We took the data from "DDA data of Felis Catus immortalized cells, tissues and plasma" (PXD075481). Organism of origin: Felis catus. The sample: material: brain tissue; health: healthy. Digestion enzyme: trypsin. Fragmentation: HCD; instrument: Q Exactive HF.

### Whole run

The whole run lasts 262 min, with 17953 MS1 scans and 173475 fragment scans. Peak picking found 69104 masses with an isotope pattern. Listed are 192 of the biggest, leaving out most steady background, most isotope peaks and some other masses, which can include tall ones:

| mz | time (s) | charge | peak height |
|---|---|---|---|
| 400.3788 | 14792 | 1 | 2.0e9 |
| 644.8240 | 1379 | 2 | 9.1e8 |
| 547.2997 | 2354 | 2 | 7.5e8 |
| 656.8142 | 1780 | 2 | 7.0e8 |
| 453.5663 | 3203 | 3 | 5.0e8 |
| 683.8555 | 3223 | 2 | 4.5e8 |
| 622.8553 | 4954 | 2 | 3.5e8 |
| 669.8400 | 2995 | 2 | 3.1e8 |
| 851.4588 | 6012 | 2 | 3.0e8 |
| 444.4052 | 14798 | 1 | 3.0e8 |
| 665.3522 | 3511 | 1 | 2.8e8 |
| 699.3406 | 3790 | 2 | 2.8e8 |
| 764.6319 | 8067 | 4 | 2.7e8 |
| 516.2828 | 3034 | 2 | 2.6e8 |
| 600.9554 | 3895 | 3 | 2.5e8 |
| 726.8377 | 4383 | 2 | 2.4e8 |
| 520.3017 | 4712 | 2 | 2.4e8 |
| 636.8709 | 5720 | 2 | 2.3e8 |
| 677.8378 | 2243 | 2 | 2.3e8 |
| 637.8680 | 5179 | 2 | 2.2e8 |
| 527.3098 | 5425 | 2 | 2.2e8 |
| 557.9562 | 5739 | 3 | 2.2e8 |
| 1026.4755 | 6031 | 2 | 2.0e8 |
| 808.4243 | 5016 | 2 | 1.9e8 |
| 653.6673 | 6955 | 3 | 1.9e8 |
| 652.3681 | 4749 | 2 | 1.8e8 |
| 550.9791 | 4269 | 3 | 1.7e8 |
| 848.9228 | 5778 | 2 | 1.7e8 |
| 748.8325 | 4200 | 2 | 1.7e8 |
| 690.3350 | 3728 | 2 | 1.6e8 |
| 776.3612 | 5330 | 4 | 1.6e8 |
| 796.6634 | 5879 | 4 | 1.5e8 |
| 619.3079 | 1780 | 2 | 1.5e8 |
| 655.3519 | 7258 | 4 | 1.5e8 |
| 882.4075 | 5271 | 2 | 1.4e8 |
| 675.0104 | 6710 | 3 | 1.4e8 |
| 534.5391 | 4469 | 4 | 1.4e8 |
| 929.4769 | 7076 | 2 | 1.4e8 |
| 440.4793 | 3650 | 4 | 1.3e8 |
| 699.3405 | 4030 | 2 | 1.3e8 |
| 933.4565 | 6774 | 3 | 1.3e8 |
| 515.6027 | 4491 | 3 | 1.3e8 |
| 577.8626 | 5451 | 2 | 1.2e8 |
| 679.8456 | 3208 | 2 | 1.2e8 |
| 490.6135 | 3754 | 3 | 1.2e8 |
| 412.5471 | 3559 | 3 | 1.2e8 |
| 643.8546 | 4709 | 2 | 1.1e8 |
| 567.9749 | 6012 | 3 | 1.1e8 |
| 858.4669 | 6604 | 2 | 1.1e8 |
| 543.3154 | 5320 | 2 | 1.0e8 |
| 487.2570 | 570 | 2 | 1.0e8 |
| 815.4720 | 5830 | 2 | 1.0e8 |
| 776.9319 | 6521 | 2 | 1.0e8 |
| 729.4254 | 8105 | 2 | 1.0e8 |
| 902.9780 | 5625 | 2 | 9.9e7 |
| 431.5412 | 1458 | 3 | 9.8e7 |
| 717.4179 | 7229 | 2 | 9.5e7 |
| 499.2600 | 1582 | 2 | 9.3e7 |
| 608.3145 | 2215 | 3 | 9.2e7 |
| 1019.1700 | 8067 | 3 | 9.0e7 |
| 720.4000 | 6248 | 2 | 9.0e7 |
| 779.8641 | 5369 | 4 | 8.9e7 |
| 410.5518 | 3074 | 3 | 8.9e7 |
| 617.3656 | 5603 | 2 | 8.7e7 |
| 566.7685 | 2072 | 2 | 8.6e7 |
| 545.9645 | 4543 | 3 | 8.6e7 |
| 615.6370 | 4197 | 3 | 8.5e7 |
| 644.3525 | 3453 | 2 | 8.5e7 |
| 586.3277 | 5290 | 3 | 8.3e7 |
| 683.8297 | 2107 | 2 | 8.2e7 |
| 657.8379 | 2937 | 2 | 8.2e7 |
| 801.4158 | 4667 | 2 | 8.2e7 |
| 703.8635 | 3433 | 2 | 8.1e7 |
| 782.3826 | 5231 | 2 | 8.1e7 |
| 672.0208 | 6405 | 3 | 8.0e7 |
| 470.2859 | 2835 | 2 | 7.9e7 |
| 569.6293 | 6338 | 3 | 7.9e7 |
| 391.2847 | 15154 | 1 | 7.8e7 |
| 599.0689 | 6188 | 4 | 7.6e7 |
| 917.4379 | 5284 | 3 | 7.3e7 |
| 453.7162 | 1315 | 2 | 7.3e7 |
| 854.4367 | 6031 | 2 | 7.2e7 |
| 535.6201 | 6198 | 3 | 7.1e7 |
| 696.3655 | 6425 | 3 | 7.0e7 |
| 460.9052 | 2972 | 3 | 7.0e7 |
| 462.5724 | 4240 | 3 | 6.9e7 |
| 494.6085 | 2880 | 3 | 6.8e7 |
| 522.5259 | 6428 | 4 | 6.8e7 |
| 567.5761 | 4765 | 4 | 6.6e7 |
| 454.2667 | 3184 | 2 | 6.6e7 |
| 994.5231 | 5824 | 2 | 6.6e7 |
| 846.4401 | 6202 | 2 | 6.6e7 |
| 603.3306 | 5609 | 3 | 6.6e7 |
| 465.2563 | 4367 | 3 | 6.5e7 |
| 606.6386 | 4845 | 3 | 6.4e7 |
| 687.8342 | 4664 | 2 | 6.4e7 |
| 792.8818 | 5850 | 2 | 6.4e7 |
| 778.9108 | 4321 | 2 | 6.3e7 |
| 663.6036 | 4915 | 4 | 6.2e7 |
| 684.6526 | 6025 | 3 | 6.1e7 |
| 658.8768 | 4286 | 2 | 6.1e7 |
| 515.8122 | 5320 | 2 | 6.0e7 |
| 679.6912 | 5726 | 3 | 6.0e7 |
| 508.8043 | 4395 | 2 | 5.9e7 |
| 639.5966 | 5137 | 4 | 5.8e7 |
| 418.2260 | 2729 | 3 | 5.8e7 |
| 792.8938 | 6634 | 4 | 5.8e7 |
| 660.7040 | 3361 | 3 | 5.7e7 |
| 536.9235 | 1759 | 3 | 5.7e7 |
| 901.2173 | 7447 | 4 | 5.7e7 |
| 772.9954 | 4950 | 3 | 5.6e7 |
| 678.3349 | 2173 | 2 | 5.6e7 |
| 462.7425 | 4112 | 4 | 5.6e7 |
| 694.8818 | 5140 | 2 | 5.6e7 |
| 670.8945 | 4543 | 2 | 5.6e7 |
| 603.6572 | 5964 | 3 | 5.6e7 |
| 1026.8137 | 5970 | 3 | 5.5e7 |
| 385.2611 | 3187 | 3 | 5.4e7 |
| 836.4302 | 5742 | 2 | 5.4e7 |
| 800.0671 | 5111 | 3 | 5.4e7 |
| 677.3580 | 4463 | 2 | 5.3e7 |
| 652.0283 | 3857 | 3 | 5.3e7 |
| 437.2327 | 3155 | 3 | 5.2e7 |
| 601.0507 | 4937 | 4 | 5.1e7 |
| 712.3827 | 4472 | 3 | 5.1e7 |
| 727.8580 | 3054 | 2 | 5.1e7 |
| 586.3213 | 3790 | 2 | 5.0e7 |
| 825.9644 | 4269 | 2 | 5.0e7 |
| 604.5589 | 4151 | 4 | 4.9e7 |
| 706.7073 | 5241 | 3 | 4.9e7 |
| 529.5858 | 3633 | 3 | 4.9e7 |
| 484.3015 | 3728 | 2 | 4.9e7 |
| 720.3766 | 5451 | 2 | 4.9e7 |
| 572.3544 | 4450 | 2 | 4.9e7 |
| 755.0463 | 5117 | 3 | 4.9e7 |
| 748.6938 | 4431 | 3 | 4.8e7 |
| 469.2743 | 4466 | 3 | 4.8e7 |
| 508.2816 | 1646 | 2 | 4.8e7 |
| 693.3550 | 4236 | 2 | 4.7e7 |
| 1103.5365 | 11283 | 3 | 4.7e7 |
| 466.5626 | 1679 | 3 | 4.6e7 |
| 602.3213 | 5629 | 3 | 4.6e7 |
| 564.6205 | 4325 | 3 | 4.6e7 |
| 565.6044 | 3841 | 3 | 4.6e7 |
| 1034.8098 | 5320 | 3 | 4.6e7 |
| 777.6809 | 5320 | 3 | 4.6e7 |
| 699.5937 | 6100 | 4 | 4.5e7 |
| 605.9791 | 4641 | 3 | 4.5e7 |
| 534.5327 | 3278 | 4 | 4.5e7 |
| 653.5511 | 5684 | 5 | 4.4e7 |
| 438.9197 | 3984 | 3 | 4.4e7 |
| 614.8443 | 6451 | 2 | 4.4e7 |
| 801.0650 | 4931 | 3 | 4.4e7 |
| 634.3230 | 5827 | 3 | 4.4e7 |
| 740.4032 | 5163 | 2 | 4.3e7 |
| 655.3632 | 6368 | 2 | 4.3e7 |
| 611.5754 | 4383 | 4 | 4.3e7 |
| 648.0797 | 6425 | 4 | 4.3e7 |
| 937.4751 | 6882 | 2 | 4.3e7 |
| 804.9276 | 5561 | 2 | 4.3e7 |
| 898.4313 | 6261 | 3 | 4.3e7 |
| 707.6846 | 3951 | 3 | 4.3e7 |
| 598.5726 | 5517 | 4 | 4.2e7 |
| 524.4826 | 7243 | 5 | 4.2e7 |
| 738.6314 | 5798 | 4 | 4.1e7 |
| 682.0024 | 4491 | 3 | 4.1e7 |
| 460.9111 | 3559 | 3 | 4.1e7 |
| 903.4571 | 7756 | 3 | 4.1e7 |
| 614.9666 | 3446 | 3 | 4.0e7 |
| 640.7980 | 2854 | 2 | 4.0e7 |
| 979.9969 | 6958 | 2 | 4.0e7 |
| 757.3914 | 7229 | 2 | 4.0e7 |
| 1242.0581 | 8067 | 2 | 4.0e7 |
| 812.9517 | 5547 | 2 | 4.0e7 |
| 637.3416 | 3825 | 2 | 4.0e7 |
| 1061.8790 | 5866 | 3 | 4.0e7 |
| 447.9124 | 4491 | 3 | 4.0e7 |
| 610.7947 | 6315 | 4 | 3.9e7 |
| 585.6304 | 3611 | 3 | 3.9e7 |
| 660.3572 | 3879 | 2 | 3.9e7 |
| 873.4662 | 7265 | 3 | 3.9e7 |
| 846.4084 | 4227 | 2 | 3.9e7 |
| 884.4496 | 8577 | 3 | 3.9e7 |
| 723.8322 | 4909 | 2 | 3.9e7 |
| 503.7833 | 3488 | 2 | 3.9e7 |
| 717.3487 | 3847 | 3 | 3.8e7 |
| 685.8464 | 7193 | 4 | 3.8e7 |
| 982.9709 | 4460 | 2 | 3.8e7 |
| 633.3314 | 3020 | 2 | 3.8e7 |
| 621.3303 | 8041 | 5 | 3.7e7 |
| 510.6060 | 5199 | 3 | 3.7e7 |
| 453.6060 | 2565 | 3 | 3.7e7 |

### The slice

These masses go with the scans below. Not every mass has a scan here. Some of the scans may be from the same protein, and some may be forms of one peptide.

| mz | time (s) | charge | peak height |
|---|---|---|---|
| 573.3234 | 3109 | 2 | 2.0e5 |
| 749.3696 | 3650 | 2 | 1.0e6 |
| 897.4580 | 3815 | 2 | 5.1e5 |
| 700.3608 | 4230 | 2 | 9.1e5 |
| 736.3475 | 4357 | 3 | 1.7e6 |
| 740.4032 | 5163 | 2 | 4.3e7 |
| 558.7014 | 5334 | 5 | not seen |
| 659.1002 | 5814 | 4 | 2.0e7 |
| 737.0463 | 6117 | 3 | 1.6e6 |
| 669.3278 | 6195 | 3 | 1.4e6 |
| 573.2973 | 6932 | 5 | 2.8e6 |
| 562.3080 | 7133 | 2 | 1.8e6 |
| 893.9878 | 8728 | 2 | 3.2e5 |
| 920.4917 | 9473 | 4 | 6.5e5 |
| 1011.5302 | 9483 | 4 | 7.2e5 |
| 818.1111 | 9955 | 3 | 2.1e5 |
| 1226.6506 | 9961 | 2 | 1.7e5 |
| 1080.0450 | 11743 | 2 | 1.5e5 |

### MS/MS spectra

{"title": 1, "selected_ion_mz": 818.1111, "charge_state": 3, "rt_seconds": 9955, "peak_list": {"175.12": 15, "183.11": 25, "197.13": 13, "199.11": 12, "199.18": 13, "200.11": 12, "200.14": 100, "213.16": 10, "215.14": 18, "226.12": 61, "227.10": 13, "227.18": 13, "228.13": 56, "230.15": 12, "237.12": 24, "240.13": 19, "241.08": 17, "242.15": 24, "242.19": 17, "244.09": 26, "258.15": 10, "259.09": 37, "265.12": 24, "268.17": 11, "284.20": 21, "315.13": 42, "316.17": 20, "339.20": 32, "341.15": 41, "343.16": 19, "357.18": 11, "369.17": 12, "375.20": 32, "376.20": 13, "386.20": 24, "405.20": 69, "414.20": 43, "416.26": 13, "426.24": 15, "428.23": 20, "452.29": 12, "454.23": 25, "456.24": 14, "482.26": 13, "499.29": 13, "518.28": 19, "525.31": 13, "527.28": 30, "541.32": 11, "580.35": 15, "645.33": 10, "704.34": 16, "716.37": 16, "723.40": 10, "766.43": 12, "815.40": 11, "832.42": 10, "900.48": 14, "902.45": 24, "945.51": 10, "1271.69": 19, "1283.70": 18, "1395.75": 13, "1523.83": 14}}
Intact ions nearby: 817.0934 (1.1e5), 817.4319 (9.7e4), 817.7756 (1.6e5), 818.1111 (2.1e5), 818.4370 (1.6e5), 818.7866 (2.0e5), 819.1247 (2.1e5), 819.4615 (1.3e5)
Peak labels: 405.20 y(3) | 414.20 b(5) | 315.13 b(4) | 259.09 y(2)-H2O | 339.20 int PQL | 527.28 b(6) | 244.09 int GAD | 386.20 a(5) | 428.23 int LQW | 518.28 y(4) | 343.16 int GADV | 1283.70 y(10) | 580.35 int PQLLQ | 499.29 a(6) | 200.11 b(3) | 766.43 int PQLLQW | 452.29 int PQLL | 815.40 y(6)-NH3 | 832.42 y(6) | 945.51 y(7) | 723.40 b(8)-H2O
Top candidate: AGADVIITYYTPQLLQWLKEE selected as M+1, probability 90%

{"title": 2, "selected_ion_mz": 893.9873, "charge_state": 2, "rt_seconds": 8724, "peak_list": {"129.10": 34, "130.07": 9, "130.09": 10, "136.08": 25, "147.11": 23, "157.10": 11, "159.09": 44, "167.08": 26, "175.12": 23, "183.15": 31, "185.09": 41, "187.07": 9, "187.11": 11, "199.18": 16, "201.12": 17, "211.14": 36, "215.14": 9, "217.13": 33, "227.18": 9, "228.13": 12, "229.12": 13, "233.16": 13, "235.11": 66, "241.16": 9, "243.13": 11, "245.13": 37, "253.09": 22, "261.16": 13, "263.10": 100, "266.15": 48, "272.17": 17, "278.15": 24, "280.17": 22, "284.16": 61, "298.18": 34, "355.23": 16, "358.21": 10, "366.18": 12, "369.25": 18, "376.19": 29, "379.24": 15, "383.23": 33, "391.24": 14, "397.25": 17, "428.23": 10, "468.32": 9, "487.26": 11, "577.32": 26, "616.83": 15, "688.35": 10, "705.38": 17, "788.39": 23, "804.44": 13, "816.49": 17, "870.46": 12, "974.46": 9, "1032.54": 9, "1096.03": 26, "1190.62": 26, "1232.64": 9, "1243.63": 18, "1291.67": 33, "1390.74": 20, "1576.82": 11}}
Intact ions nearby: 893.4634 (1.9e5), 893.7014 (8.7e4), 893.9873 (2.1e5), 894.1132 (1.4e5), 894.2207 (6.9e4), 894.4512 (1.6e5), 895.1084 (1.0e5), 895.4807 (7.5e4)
Peak labels: 284.16 int PSV | 266.15 int PSV-H2O | 159.09 imm. W | 211.14 b(2) | 298.18 b(3) | 129.10 y(1)-H2O | 383.23 int PSVV | 1291.67 y(11) | 183.15 a(2) | 577.32 y(4) | 1190.62 y(10) | 278.15 y(2) | 147.11 y(1) | 280.17 b(3)-H2O | 1390.74 y(12) | 369.25 a(4) | 705.38 y(5) | 397.25 b(4) | 379.24 b(4)-H2O | 391.24 y(3) | 804.44 y(6) | 870.46 b(9) | 688.35 y(5)-NH3 | 130.09 y(1)-NH3 | 428.23 int QWL
Top candidate: IPSVVTGTDIVQWLMK, probability 99%

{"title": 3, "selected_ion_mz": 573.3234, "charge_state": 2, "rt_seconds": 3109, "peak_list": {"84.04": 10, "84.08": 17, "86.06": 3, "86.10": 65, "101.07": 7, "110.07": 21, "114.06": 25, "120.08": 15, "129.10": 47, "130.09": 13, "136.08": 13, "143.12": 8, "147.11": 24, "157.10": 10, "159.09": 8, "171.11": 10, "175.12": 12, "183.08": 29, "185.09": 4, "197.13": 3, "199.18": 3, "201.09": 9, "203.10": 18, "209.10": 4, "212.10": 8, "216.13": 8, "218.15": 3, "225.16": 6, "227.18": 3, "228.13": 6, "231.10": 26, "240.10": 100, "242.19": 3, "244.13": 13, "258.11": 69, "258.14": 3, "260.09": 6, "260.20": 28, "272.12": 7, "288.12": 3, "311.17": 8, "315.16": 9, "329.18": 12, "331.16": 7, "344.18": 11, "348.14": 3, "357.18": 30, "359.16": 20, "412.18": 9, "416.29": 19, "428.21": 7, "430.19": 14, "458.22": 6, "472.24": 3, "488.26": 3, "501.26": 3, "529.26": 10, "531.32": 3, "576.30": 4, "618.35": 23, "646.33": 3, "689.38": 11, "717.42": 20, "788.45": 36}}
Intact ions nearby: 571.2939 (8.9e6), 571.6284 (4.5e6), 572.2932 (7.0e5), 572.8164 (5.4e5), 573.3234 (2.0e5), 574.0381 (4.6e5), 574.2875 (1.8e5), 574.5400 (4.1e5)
Peak labels: 86.10 imm. L/I | 129.10 y(1)-H2O | 231.10 b(2) | 147.11 y(1) | 203.10 a(2) | 84.08 imm. K-NH3 | 130.09 y(1)-NH3 | 344.18 b(3) | 84.04 imm. E-H2O | 576.30 y(6) | 472.24 y(5)-NH3 | 218.15 y(2)
Top candidate: TELLLSAEAAK, probability 99%

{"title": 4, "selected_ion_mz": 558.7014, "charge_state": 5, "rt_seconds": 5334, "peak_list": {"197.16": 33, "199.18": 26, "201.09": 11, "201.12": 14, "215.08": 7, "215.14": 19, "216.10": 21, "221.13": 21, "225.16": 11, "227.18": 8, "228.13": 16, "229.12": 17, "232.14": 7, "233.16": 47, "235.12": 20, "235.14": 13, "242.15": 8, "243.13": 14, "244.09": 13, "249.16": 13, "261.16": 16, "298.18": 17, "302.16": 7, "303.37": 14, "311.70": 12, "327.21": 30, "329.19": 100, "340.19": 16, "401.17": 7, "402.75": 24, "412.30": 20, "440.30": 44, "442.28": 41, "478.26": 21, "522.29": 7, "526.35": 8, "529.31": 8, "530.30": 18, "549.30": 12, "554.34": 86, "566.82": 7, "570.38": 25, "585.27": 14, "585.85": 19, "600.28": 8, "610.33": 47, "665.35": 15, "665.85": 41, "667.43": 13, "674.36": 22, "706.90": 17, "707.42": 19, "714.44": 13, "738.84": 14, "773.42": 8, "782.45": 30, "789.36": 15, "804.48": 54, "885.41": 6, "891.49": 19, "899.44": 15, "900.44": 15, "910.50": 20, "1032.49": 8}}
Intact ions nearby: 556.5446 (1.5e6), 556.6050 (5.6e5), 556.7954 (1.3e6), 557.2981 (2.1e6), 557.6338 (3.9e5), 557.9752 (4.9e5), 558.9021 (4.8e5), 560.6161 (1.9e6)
Peak labels: 329.19 y(3) | 554.34 b(5) | 804.48 y(7) | 610.33 y(11)++ | 440.30 b(4) | 665.85 y(12)-NH3++ | 442.28 y(4) | 782.45 b(7) | 327.21 b(3) | 570.38 y(5) | 402.75 y(7)++ | 674.36 y(12)++ | 216.10 int QS | 910.50 b(8) | 412.30 a(4) | 235.12 int PH | 215.14 int TI | 229.12 int LD | 228.13 int LN | 665.35 y(12)-H2O++ | 201.12 int LD-CO | 244.09 int DQ | 667.43 b(6) | 201.09 int AE | 242.15 int IQ | 526.35 a(5) | 566.82 y(10)++ | 522.29 y(9)-H2O++ | 232.14 y(2)
Top candidate: RLGLNLDQWMTIQSAEQPHKIPGR selected as M+1, probability 90%

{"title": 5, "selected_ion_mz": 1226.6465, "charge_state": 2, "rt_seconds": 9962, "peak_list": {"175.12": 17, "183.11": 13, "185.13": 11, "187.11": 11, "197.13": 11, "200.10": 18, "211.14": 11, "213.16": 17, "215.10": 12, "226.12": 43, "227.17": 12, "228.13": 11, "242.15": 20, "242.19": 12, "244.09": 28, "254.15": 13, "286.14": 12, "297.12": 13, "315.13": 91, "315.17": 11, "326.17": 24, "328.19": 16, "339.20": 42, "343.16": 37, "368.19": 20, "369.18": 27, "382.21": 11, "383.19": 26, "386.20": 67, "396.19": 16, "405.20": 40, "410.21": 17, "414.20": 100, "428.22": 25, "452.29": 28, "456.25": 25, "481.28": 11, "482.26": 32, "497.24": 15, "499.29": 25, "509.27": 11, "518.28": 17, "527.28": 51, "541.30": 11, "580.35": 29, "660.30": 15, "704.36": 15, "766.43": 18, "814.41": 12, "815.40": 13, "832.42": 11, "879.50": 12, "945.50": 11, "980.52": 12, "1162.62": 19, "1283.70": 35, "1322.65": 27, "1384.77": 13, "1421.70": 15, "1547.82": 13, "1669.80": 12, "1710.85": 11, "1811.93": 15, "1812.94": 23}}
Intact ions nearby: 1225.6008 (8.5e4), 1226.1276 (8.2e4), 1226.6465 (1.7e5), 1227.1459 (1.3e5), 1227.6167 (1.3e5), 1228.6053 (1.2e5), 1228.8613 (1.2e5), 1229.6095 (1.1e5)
Peak labels: 414.20 b(5) | 315.13 b(4) | 386.20 a(5) | 527.28 b(6) | 339.20 int PQL | 405.20 y(3) | 343.16 int GADV | 1283.70 y(10) | 580.35 int PQLLQ | 452.29 int PQLL | 244.09 int GAD | 499.29 a(6) | 1812.94 y(14) iso1 | 200.10 b(3) | 766.43 int PQLLQW | 518.28 y(4) | 396.19 b(5)-H2O | 328.19 int DVI | 704.36 y(5) | 1811.93 y(14) | 1384.77 y(11) | 815.40 y(6)-NH3 | 1547.82 y(12) | 297.12 b(4)-H2O | 286.14 int ADV | 814.41 y(6)-H2O | 509.27 b(6)-H2O | 945.50 y(7) | 1710.85 y(13) | 832.42 y(6)
Top candidate: AGADVIITYYTPQLLQWLKEE selected as M+1, probability 99%

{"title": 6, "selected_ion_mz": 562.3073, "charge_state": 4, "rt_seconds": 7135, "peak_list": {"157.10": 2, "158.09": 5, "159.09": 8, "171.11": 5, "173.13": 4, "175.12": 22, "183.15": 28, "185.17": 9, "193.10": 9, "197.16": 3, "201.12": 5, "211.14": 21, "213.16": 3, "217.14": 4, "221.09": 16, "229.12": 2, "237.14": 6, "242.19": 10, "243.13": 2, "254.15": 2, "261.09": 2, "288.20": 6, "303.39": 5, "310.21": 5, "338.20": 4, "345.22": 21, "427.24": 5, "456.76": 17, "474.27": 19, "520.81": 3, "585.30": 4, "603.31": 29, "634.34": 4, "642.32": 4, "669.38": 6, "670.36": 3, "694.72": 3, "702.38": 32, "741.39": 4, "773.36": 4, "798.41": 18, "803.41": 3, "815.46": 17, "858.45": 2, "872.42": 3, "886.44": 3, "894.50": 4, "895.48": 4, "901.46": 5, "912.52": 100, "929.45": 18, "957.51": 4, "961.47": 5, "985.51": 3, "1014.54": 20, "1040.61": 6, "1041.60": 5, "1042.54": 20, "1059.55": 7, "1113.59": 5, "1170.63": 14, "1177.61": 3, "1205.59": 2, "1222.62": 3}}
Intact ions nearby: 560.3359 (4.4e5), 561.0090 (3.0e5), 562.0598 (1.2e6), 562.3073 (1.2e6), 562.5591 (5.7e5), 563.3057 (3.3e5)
Peak labels: 912.52 y(8) | 702.38 y(6) | 603.31 y(5) | 183.15 int PL-CO | 175.12 y(1) | 345.22 y(3) | 211.14 int PL | 474.27 y(4) | 456.76 y(8)++ | 815.46 y(7) | 221.09 b(2) | 242.19 int LK | 193.10 a(2) | 185.17 int LV-CO | 1040.61 y(9) | 288.20 y(2) | 158.09 y(1)-NH3 | 310.21 int PLV | 961.47 b(8) | 201.12 int VE-CO | 171.11 int GL | 585.30 y(5)-H2O | 894.50 y(8)-H2O | 895.48 y(8)-NH3 | 1177.61 a(10) | 694.72 y(18)+++ | 213.16 int LV | 520.81 y(9)++ | 261.09 int EM | 1205.59 b(10) | 229.12 int VE | 157.10 int GV | 243.13 int LE
Top candidate: YGVNRLEEMLKPLVEEGLR selected as M+1, probability 99%

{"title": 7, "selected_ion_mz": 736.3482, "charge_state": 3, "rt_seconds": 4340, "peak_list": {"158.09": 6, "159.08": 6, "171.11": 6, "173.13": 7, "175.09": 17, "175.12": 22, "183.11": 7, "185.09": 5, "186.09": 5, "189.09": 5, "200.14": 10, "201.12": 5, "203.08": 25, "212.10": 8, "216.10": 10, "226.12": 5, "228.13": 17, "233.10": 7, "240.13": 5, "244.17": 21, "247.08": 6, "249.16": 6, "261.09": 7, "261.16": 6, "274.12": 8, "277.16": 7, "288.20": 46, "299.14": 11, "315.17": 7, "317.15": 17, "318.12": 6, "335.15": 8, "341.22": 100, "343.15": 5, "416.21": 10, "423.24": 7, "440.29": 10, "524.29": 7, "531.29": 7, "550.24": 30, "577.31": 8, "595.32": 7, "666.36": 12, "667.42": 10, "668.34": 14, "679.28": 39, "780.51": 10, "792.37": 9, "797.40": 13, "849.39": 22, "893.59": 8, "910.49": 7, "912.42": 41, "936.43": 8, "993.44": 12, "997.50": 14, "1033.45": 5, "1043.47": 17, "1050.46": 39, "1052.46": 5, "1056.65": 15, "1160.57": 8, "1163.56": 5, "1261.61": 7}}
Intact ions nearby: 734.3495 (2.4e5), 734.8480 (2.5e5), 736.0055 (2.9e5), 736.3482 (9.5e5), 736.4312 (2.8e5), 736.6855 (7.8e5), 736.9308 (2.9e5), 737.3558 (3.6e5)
Peak labels: 288.20 y(2) | 203.08 b(2) | 175.12 y(1) | 175.09 a(2) | 668.34 y(6) | 997.50 y(9) | 797.40 y(7) | 274.12 b(3) | 1160.57 y(10) | 531.29 y(5) | 1261.61 y(11) | 315.17 int SLN | 910.49 y(8) | 158.09 y(1)-NH3 | 343.15 b(4)-H2O
Top candidate: MAASLNAGETTYSLEHAGDLR, probability 99%
Probable second peptide in the scan: TAIHTAAMDMLGGSGIESQC[+57.0215]R, 3+, precursor 736.01. Ions: 335.15 y(2) | 423.24 b(4) | 550.24 y(4) | 595.32 b(6) | 666.36 b(7) | 679.28 y(5) | 792.37 y(6) | 849.39 y(7) | 912.42 b(9) | 936.43 y(8) | 993.44 y(9) | 1043.47 b(10) | 1050.46 y(10)

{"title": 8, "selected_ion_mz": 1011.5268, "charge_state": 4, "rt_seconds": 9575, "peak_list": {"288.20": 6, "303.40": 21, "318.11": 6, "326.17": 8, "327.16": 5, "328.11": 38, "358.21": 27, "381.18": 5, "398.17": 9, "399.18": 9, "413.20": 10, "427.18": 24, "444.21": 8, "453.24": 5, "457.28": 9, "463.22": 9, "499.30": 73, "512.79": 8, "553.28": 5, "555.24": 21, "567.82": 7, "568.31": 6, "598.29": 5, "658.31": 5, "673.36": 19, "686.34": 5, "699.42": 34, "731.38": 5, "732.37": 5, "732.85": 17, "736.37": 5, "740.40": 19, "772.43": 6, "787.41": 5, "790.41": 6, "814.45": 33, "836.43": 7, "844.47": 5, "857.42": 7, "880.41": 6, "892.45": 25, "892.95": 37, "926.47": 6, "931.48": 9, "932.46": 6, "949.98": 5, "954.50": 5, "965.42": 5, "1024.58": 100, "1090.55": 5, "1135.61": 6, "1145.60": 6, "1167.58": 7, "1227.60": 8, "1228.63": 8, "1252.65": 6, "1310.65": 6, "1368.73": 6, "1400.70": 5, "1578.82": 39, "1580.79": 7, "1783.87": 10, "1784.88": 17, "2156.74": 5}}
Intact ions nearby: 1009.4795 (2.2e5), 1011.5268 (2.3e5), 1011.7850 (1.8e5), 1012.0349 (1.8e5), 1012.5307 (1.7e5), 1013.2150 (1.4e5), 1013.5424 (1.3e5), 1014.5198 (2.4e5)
Peak labels: 1024.58 y(10) | 499.30 y(5) | 1578.82 y(15) | 328.11 int PDD | 699.42 y(7) | 814.45 y(8) | 358.21 int PIF | 427.18 int DVPD | 555.24 int PDDVQ | 673.36 int PIFVTD | 413.20 int TDVP | 463.22 int FVTD | 457.28 int PIFV | 512.79 y(10)++ | 326.17 int PID | 567.82 y(11)-H2O++ | 1135.61 y(11)-NH3 | 568.31 y(11)-NH3++ | 926.47 b(9)-H2O | 732.37 y(14)-H2O++
Top candidate: AWQTATATLSASNLIYPIFVTDVPDDVQPIDSLPGVAR selected as M+1, probability 40%; AWQTATATLSASN[+0.9840]LIYPIFVTDVPDDVQPIDSLPGVAR, probability 20%

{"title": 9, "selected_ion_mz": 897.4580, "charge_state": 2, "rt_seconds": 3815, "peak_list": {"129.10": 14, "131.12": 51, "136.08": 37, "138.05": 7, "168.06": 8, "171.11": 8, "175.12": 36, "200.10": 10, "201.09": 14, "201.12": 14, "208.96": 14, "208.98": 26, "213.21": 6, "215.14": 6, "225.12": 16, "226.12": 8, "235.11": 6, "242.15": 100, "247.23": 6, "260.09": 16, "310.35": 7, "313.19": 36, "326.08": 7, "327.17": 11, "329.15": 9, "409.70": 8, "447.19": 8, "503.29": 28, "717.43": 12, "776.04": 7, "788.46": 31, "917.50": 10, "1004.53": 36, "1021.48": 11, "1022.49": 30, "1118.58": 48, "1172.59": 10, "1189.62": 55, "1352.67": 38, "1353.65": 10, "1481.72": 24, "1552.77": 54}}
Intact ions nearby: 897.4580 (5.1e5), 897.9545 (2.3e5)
Peak labels: 242.15 b(2) | 1189.62 y(11) | 1552.77 y(14) | 1118.58 y(10) | 1352.67 y(12) | 136.08 imm. Y | 313.19 b(3) | 1004.53 y(9) | 175.12 y(1) | 788.46 y(7) | 503.29 y(4) | 1481.72 y(13) | 225.12 b(2)-NH3 | 201.12 int IS | 201.09 int AE | 717.43 y(6) | 917.50 y(8) | 200.10 int QA | 1172.59 y(11)-NH3 | 329.15 int QAE | 215.14 int TI | 235.11 int YA
Top candidate: LQAEYANSEATISQLR, probability 99%

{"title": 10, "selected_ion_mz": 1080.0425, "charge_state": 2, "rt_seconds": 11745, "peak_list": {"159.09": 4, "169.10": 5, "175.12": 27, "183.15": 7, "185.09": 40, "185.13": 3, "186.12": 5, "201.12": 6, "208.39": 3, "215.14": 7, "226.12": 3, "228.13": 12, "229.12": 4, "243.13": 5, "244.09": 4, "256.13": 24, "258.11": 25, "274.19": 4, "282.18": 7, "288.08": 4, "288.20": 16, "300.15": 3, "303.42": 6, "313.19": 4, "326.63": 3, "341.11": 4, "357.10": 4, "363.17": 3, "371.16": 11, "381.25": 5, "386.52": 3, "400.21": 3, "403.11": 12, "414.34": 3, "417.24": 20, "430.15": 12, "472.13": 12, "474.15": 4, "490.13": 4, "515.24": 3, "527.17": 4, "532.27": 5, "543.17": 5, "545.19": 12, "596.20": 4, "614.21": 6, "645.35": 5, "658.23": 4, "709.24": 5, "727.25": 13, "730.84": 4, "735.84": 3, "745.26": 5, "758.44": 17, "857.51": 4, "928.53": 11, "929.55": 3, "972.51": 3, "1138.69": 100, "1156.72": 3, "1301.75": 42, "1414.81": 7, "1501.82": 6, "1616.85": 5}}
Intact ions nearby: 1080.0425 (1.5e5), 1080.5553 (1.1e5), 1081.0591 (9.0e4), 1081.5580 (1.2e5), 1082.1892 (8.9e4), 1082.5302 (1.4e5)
Peak labels: 1138.69 y(10) | 1301.75 y(11) | 185.09 b(2) | 175.12 y(1) | 258.11 int AAD | 256.13 b(3) | 417.24 y(3) | 758.44 y(6) | 288.20 y(2) | 727.25 b(8)-H2O | 228.13 a(3) | 403.11 int DGDD | 928.53 y(8) | 371.16 b(4) | 282.18 int PIA | 215.14 int EL-CO | 1414.81 y(12) | 201.12 int SL | 645.35 y(5) | 381.25 int PIAV | 243.13 int EL | 532.27 y(4) | 745.26 b(8) | 229.12 int ID | 857.51 y(7) | 658.23 b(7) | 288.08 int DGD | 244.09 int ADG | 400.21 y(3)-NH3 | 515.24 y(4)-NH3 | 185.13 int IA
Top candidate: [+42.0106]-AAADGDDSLYPIAVLIDELR, probability 99%

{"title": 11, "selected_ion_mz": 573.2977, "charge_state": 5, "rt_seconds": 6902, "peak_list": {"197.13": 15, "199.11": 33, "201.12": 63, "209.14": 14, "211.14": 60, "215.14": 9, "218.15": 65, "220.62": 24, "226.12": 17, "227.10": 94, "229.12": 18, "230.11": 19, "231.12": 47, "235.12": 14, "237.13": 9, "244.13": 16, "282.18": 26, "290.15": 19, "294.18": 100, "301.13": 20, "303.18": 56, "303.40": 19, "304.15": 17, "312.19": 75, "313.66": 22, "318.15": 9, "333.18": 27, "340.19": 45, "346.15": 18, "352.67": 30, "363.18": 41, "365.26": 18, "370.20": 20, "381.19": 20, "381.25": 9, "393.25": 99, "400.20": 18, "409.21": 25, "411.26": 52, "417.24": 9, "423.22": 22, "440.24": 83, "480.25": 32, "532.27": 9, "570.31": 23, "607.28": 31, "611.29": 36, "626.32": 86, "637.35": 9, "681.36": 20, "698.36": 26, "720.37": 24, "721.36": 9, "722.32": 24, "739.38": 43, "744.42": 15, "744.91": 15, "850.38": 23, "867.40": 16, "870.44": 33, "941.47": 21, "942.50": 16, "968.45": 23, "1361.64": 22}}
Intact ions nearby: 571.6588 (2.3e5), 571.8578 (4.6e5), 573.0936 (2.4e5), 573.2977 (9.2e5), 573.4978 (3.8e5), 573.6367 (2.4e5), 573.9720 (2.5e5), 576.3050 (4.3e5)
Peak labels: 227.10 b(2)-NH3 | 626.32 y(5) | 440.24 y(4) | 303.18 y(3) | 340.19 int PEL | 363.18 b(3)-H2O | 870.44 y(7) | 607.28 b(5) | 282.18 int PLA | 409.21 b(7)++ | 220.62 y(4)++ | 720.37 b(6) | 313.66 y(5)++ | 1361.64 y(12) | 941.47 y(8) | 381.19 b(3) | 370.20 y(6)++ | 400.20 int VYH | 226.12 b(2)-H2O | 304.15 b(5)++ | 244.13 b(2) | 381.25 int PLAV
Top candidate: DKHPELPLAVYHVSGEFAMLWHGAR selected as M+2, probability 99%

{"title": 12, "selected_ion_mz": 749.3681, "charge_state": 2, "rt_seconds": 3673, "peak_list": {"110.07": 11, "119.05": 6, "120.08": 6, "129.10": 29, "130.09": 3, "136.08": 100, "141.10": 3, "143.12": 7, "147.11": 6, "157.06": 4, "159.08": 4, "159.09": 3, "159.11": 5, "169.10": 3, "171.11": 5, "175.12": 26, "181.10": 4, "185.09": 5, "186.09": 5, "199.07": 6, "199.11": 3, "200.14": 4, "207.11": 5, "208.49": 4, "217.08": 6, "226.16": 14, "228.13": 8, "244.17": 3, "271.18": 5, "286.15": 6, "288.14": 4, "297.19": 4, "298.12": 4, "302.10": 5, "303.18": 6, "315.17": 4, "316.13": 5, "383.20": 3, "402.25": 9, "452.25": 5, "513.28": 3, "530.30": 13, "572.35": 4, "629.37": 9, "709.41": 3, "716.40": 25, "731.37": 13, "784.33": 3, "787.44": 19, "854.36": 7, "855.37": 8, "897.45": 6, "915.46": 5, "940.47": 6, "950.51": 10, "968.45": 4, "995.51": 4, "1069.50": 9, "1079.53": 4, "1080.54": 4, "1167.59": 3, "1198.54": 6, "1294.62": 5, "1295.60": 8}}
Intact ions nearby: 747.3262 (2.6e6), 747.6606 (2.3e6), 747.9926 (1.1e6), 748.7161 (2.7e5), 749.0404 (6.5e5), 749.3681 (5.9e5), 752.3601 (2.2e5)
Peak labels: 175.12 y(1) | 110.07 imm. H | 402.25 y(4) | 1069.50 y(10) | 940.47 y(9) | 271.18 y(2)-NH3 | 316.13 b(2) | 572.35 y(6) | 298.12 b(2)-H2O | 288.14 a(2) | 159.09 imm. W | 709.41 y(7)
Top candidate: EWIEC[+57.0215]AHGIGGIR, probability 99%

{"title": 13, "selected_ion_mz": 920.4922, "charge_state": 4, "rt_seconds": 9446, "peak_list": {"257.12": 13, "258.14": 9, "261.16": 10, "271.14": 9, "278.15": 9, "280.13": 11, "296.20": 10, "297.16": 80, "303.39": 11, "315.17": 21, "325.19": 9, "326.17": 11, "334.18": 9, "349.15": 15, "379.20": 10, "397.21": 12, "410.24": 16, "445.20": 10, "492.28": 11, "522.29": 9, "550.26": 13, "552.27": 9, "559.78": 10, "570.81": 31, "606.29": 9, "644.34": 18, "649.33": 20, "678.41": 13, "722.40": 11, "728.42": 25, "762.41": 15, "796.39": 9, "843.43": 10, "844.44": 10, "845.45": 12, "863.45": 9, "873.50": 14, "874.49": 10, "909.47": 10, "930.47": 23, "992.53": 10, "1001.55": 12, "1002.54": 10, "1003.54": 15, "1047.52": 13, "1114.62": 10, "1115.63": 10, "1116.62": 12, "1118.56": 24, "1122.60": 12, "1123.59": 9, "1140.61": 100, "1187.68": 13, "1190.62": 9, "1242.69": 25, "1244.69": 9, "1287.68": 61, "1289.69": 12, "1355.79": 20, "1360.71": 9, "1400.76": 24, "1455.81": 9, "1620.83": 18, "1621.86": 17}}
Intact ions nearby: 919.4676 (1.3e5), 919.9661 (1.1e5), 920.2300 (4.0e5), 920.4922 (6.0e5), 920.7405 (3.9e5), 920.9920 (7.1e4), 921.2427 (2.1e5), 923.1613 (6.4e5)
Peak labels: 1140.61 y(10) | 297.16 b(3)-H2O | 1287.68 y(11) | 570.81 y(10)++ | 728.42 y(6) | 1400.76 y(12) | 930.47 y(8) | 315.17 b(3) | 649.33 int PISDHV | 1620.83 y(14) | 644.34 y(11)++ | 410.24 b(4)-H2O | 349.15 int QGY | 257.12 int AQG | 1122.60 y(10)-H2O | 397.21 int PVEA | 492.28 y(4) | 326.17 int PVE | 844.44 y(7) iso1 | 379.20 y(3) | 1002.54 y(18)++ | 843.43 y(7) | 261.16 int IF | 278.15 y(2) | 271.14 int AAQ | 334.18 int GYI | 863.45 y(32)++++ | 258.14 int GSL | 1123.59 y(10)-NH3
Top candidate: NLSIEDPVEAIHVGSLIAAQGYIFPISDHVLTMK selected as M+1, probability 90%

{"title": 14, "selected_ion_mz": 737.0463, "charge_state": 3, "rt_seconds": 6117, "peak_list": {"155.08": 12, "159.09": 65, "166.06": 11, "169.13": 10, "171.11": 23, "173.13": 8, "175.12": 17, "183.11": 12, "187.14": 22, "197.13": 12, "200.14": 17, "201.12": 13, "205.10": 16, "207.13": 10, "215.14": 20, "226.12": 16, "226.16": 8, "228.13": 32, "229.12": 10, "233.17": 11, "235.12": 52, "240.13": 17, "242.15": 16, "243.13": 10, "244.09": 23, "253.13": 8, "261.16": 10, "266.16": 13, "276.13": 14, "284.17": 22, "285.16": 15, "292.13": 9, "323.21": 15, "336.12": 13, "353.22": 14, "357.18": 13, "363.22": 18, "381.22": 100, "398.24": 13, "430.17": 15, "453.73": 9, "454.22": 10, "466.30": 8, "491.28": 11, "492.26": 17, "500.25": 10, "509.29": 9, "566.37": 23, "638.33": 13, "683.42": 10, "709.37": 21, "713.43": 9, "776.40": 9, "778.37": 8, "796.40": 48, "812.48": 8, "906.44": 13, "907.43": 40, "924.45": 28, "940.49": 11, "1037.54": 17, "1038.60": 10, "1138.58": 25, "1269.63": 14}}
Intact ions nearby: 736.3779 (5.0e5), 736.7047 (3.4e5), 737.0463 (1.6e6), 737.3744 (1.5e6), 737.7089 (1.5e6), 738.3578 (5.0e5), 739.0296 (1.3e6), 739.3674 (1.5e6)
Peak labels: 381.22 y(3) | 159.09 imm. W | 235.12 int PH | 796.40 y(7) | 907.43 y(8)-NH3 | 228.13 int LN | 924.45 y(8) | 1138.58 y(10) | 171.11 b(2) | 244.09 int DQ | 284.17 y(2) | 187.14 int TI-CO | 709.37 y(6) | 215.14 int TI | 363.22 y(3)-H2O | 492.26 y(4)-NH3 | 1037.54 y(9) | 200.14 int LN-CO | 226.12 int QP | 242.15 int IQ | 285.16 int GLN | 430.17 int DQW | 1269.63 y(11) | 906.44 y(15)++ | 266.16 y(2)-H2O | 357.18 int LDQ | 201.12 int LD-CO | 398.24 b(4) | 638.33 y(5) | 197.13 int TI-H2O | 940.49 b(8) | 491.28 y(4)-H2O | 207.13 int PH-CO | 229.12 int LD | 454.22 y(8)-NH3++ | 509.29 y(4) | 453.73 y(8)-H2O++
Top candidate: LGLNLDQWMTIQSAEQPHK, probability 99%

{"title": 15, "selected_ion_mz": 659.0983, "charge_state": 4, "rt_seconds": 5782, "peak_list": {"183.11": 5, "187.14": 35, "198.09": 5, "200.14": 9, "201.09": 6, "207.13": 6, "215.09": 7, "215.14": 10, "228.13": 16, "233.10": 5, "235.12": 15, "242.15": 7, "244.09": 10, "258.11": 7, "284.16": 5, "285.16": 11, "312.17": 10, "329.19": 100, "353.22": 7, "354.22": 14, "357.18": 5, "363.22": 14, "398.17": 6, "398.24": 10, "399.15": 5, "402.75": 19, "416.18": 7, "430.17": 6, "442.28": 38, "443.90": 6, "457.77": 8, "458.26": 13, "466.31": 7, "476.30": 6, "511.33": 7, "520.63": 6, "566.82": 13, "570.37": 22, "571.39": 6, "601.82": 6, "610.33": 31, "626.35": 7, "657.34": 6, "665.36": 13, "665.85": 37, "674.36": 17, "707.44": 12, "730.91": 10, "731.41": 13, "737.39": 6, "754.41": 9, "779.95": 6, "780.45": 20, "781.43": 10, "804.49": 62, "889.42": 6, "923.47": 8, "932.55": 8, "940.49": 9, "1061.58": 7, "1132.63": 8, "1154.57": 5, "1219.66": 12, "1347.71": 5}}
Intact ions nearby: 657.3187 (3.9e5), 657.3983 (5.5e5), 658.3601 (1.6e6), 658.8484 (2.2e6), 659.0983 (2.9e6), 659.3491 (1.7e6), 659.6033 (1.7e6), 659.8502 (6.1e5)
Peak labels: 329.19 y(3) | 804.49 y(7) | 442.28 y(4) | 665.85 y(12)-NH3++ | 187.14 int TI-CO | 610.33 y(11)++ | 570.37 y(5) | 402.75 y(7)++ | 674.36 y(12)++ | 228.13 int LN | 235.12 int PH | 354.22 y(6)++ | 363.22 int PHK | 665.36 y(12)-H2O++ | 458.26 y(8)-NH3++ | 731.41 y(13)++ iso1 | 566.82 y(10)++ | 1219.66 y(11) | 707.44 y(6) | 285.16 int GLN | 244.09 int DQ | 398.24 b(4) | 781.43 y(14)++ | 730.91 y(13)++ | 215.14 int TI | 312.17 y(3)-NH3 | 200.14 int LN-CO | 754.41 b(7) | 940.49 b(8) | 923.47 b(8)-NH3 | 1132.63 y(10) | 932.55 y(8) | 258.11 int EQ | 242.15 int IQ | 1061.58 y(9) | 416.18 int QSAE | 626.35 b(6) | 511.33 b(5) | 215.09 int MT-H2O | 201.09 int AE | 430.17 int DQW | 737.39 b(7)-NH3 | 207.13 int PH-CO | 476.30 int PHKI | 601.82 y(11)-NH3++ | 1347.71 y(12) | 1154.57 b(10)-H2O | 357.18 int LDQ | 233.10 int MT
Top candidate: LGLNLDQWMTIQSAEQPHKIPGR selected as M+1, probability 99%

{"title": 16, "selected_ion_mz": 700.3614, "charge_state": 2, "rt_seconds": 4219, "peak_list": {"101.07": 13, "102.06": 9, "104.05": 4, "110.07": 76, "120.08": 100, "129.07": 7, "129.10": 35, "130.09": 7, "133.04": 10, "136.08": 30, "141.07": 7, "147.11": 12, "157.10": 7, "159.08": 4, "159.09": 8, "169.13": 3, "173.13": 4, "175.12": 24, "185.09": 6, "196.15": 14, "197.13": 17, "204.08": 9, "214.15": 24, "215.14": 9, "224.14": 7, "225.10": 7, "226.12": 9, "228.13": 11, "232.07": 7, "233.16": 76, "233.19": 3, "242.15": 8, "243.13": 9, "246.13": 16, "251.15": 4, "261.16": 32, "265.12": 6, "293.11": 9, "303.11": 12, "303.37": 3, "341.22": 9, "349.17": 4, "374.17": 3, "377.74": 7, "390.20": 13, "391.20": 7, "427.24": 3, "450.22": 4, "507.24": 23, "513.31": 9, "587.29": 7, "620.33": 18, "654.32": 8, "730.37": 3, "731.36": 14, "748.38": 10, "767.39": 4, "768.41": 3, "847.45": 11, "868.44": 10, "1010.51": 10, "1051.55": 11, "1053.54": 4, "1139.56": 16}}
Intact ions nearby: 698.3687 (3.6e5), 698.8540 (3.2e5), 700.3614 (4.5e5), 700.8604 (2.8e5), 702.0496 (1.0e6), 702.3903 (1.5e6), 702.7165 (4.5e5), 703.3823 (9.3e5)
Peak labels: 120.08 imm. F | 233.16 a(2) | 129.10 y(1)-H2O | 261.16 b(2) | 136.08 imm. Y | 214.15 int QL-CO | 507.24 y(5) | 620.33 y(6) | 1139.56 y(10) | 731.36 y(7)-NH3 | 101.07 imm. Q | 390.20 b(3) | 147.11 y(1) | 847.45 y(8) | 1051.55 b(9) | 228.13 int VQ | 748.38 y(7) | 1010.51 y(9) | 243.13 int LE | 293.11 int EY | 341.22 int VQL | 102.06 imm. E | 215.14 int LE-CO | 242.15 int QL | 391.20 int YVQ | 130.09 y(1)-NH3 | 141.07 int GT-H2O | 265.12 int EY-CO | 349.17 y(3) | 450.22 y(4) | 159.08 int GT | 730.37 y(7)-H2O
Top candidate: FLEYVQLGTSDK, probability 99%

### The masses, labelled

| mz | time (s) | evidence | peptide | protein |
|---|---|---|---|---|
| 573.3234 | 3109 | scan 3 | TELLLSAEAAK | EEA1 |
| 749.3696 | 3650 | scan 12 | EWIEC[+57.0215]AHGIGGIR | NDUFS5 |
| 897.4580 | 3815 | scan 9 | LQAEYANSEATISQLR | EEA1 |
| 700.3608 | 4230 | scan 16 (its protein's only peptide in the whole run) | FLEYVQLGTSDK | ODAD4 (rests on one peptide) |
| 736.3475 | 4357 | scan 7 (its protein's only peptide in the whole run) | MAASLNAGETTYSLEHAGDLR | RBSN (rests on one peptide) |
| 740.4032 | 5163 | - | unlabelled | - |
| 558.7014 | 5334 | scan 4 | RLGLNLDQWMTIQSAEQPHKIPGR selected as M+1 | NDUFS5 |
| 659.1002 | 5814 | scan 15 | LGLNLDQWMTIQSAEQPHKIPGR selected as M+1 | NDUFS5 |
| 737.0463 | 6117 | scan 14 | LGLNLDQWMTIQSAEQPHK | NDUFS5 |
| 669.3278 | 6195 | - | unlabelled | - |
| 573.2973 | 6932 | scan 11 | DKHPELPLAVYHVSGEFAMLWHGAR selected as M+2 | ALAD |
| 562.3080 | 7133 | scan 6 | YGVNRLEEMLKPLVEEGLR selected as M+1 | ALAD |
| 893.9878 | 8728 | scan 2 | IPSVVTGTDIVQWLMK | RGS6 |
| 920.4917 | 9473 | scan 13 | NLSIEDPVEAIHVGSLIAAQGYIFPISDHVLTMK selected as M+1 | RGS6 |
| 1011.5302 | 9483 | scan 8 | AWQTATATLSASNLIYPIFVTDVPDDVQPIDSLPGVAR selected as M+1 (only a guess) | ALAD, if the peptide is right |
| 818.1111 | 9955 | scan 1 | AGADVIITYYTPQLLQWLKEE selected as M+1 | ALAD |
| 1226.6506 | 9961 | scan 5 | AGADVIITYYTPQLLQWLKEE selected as M+1 | ALAD |
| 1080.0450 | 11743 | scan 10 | [+42.0106]-AAADGDDSLYPIAVLIDELR | PPP2R1A |

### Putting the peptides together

- Scans 1, 5, 6 and 11: 3 peptides of Delta-aminolevulinic acid dehydratase (ALAD, A0ABI7XYL0). These scans cover residues 56-74, 266-290 and 310-330 of its 330 residues. Scan 8 may belong here too.
- Scans 2 and 13: 2 peptides of Regulator of G protein signaling 6 (RGS6, A0ABI7Y724). These scans cover residues 56-105 of its 551 residues.
- Scans 3 and 9: 2 peptides of Early endosome antigen 1 (EEA1, A0ABI7XHW7). These scans cover residues 257-272 and 647-657 of its 1418 residues.
- Scans 4, 12, 14 and 15: 4 peptides of NADH dehydrogenase [ubiquinone] iron-sulfur protein 5 (NDUFS5, A0ABI8AEE7). These scans cover residues 81-104 and 111-123 of its 214 residues.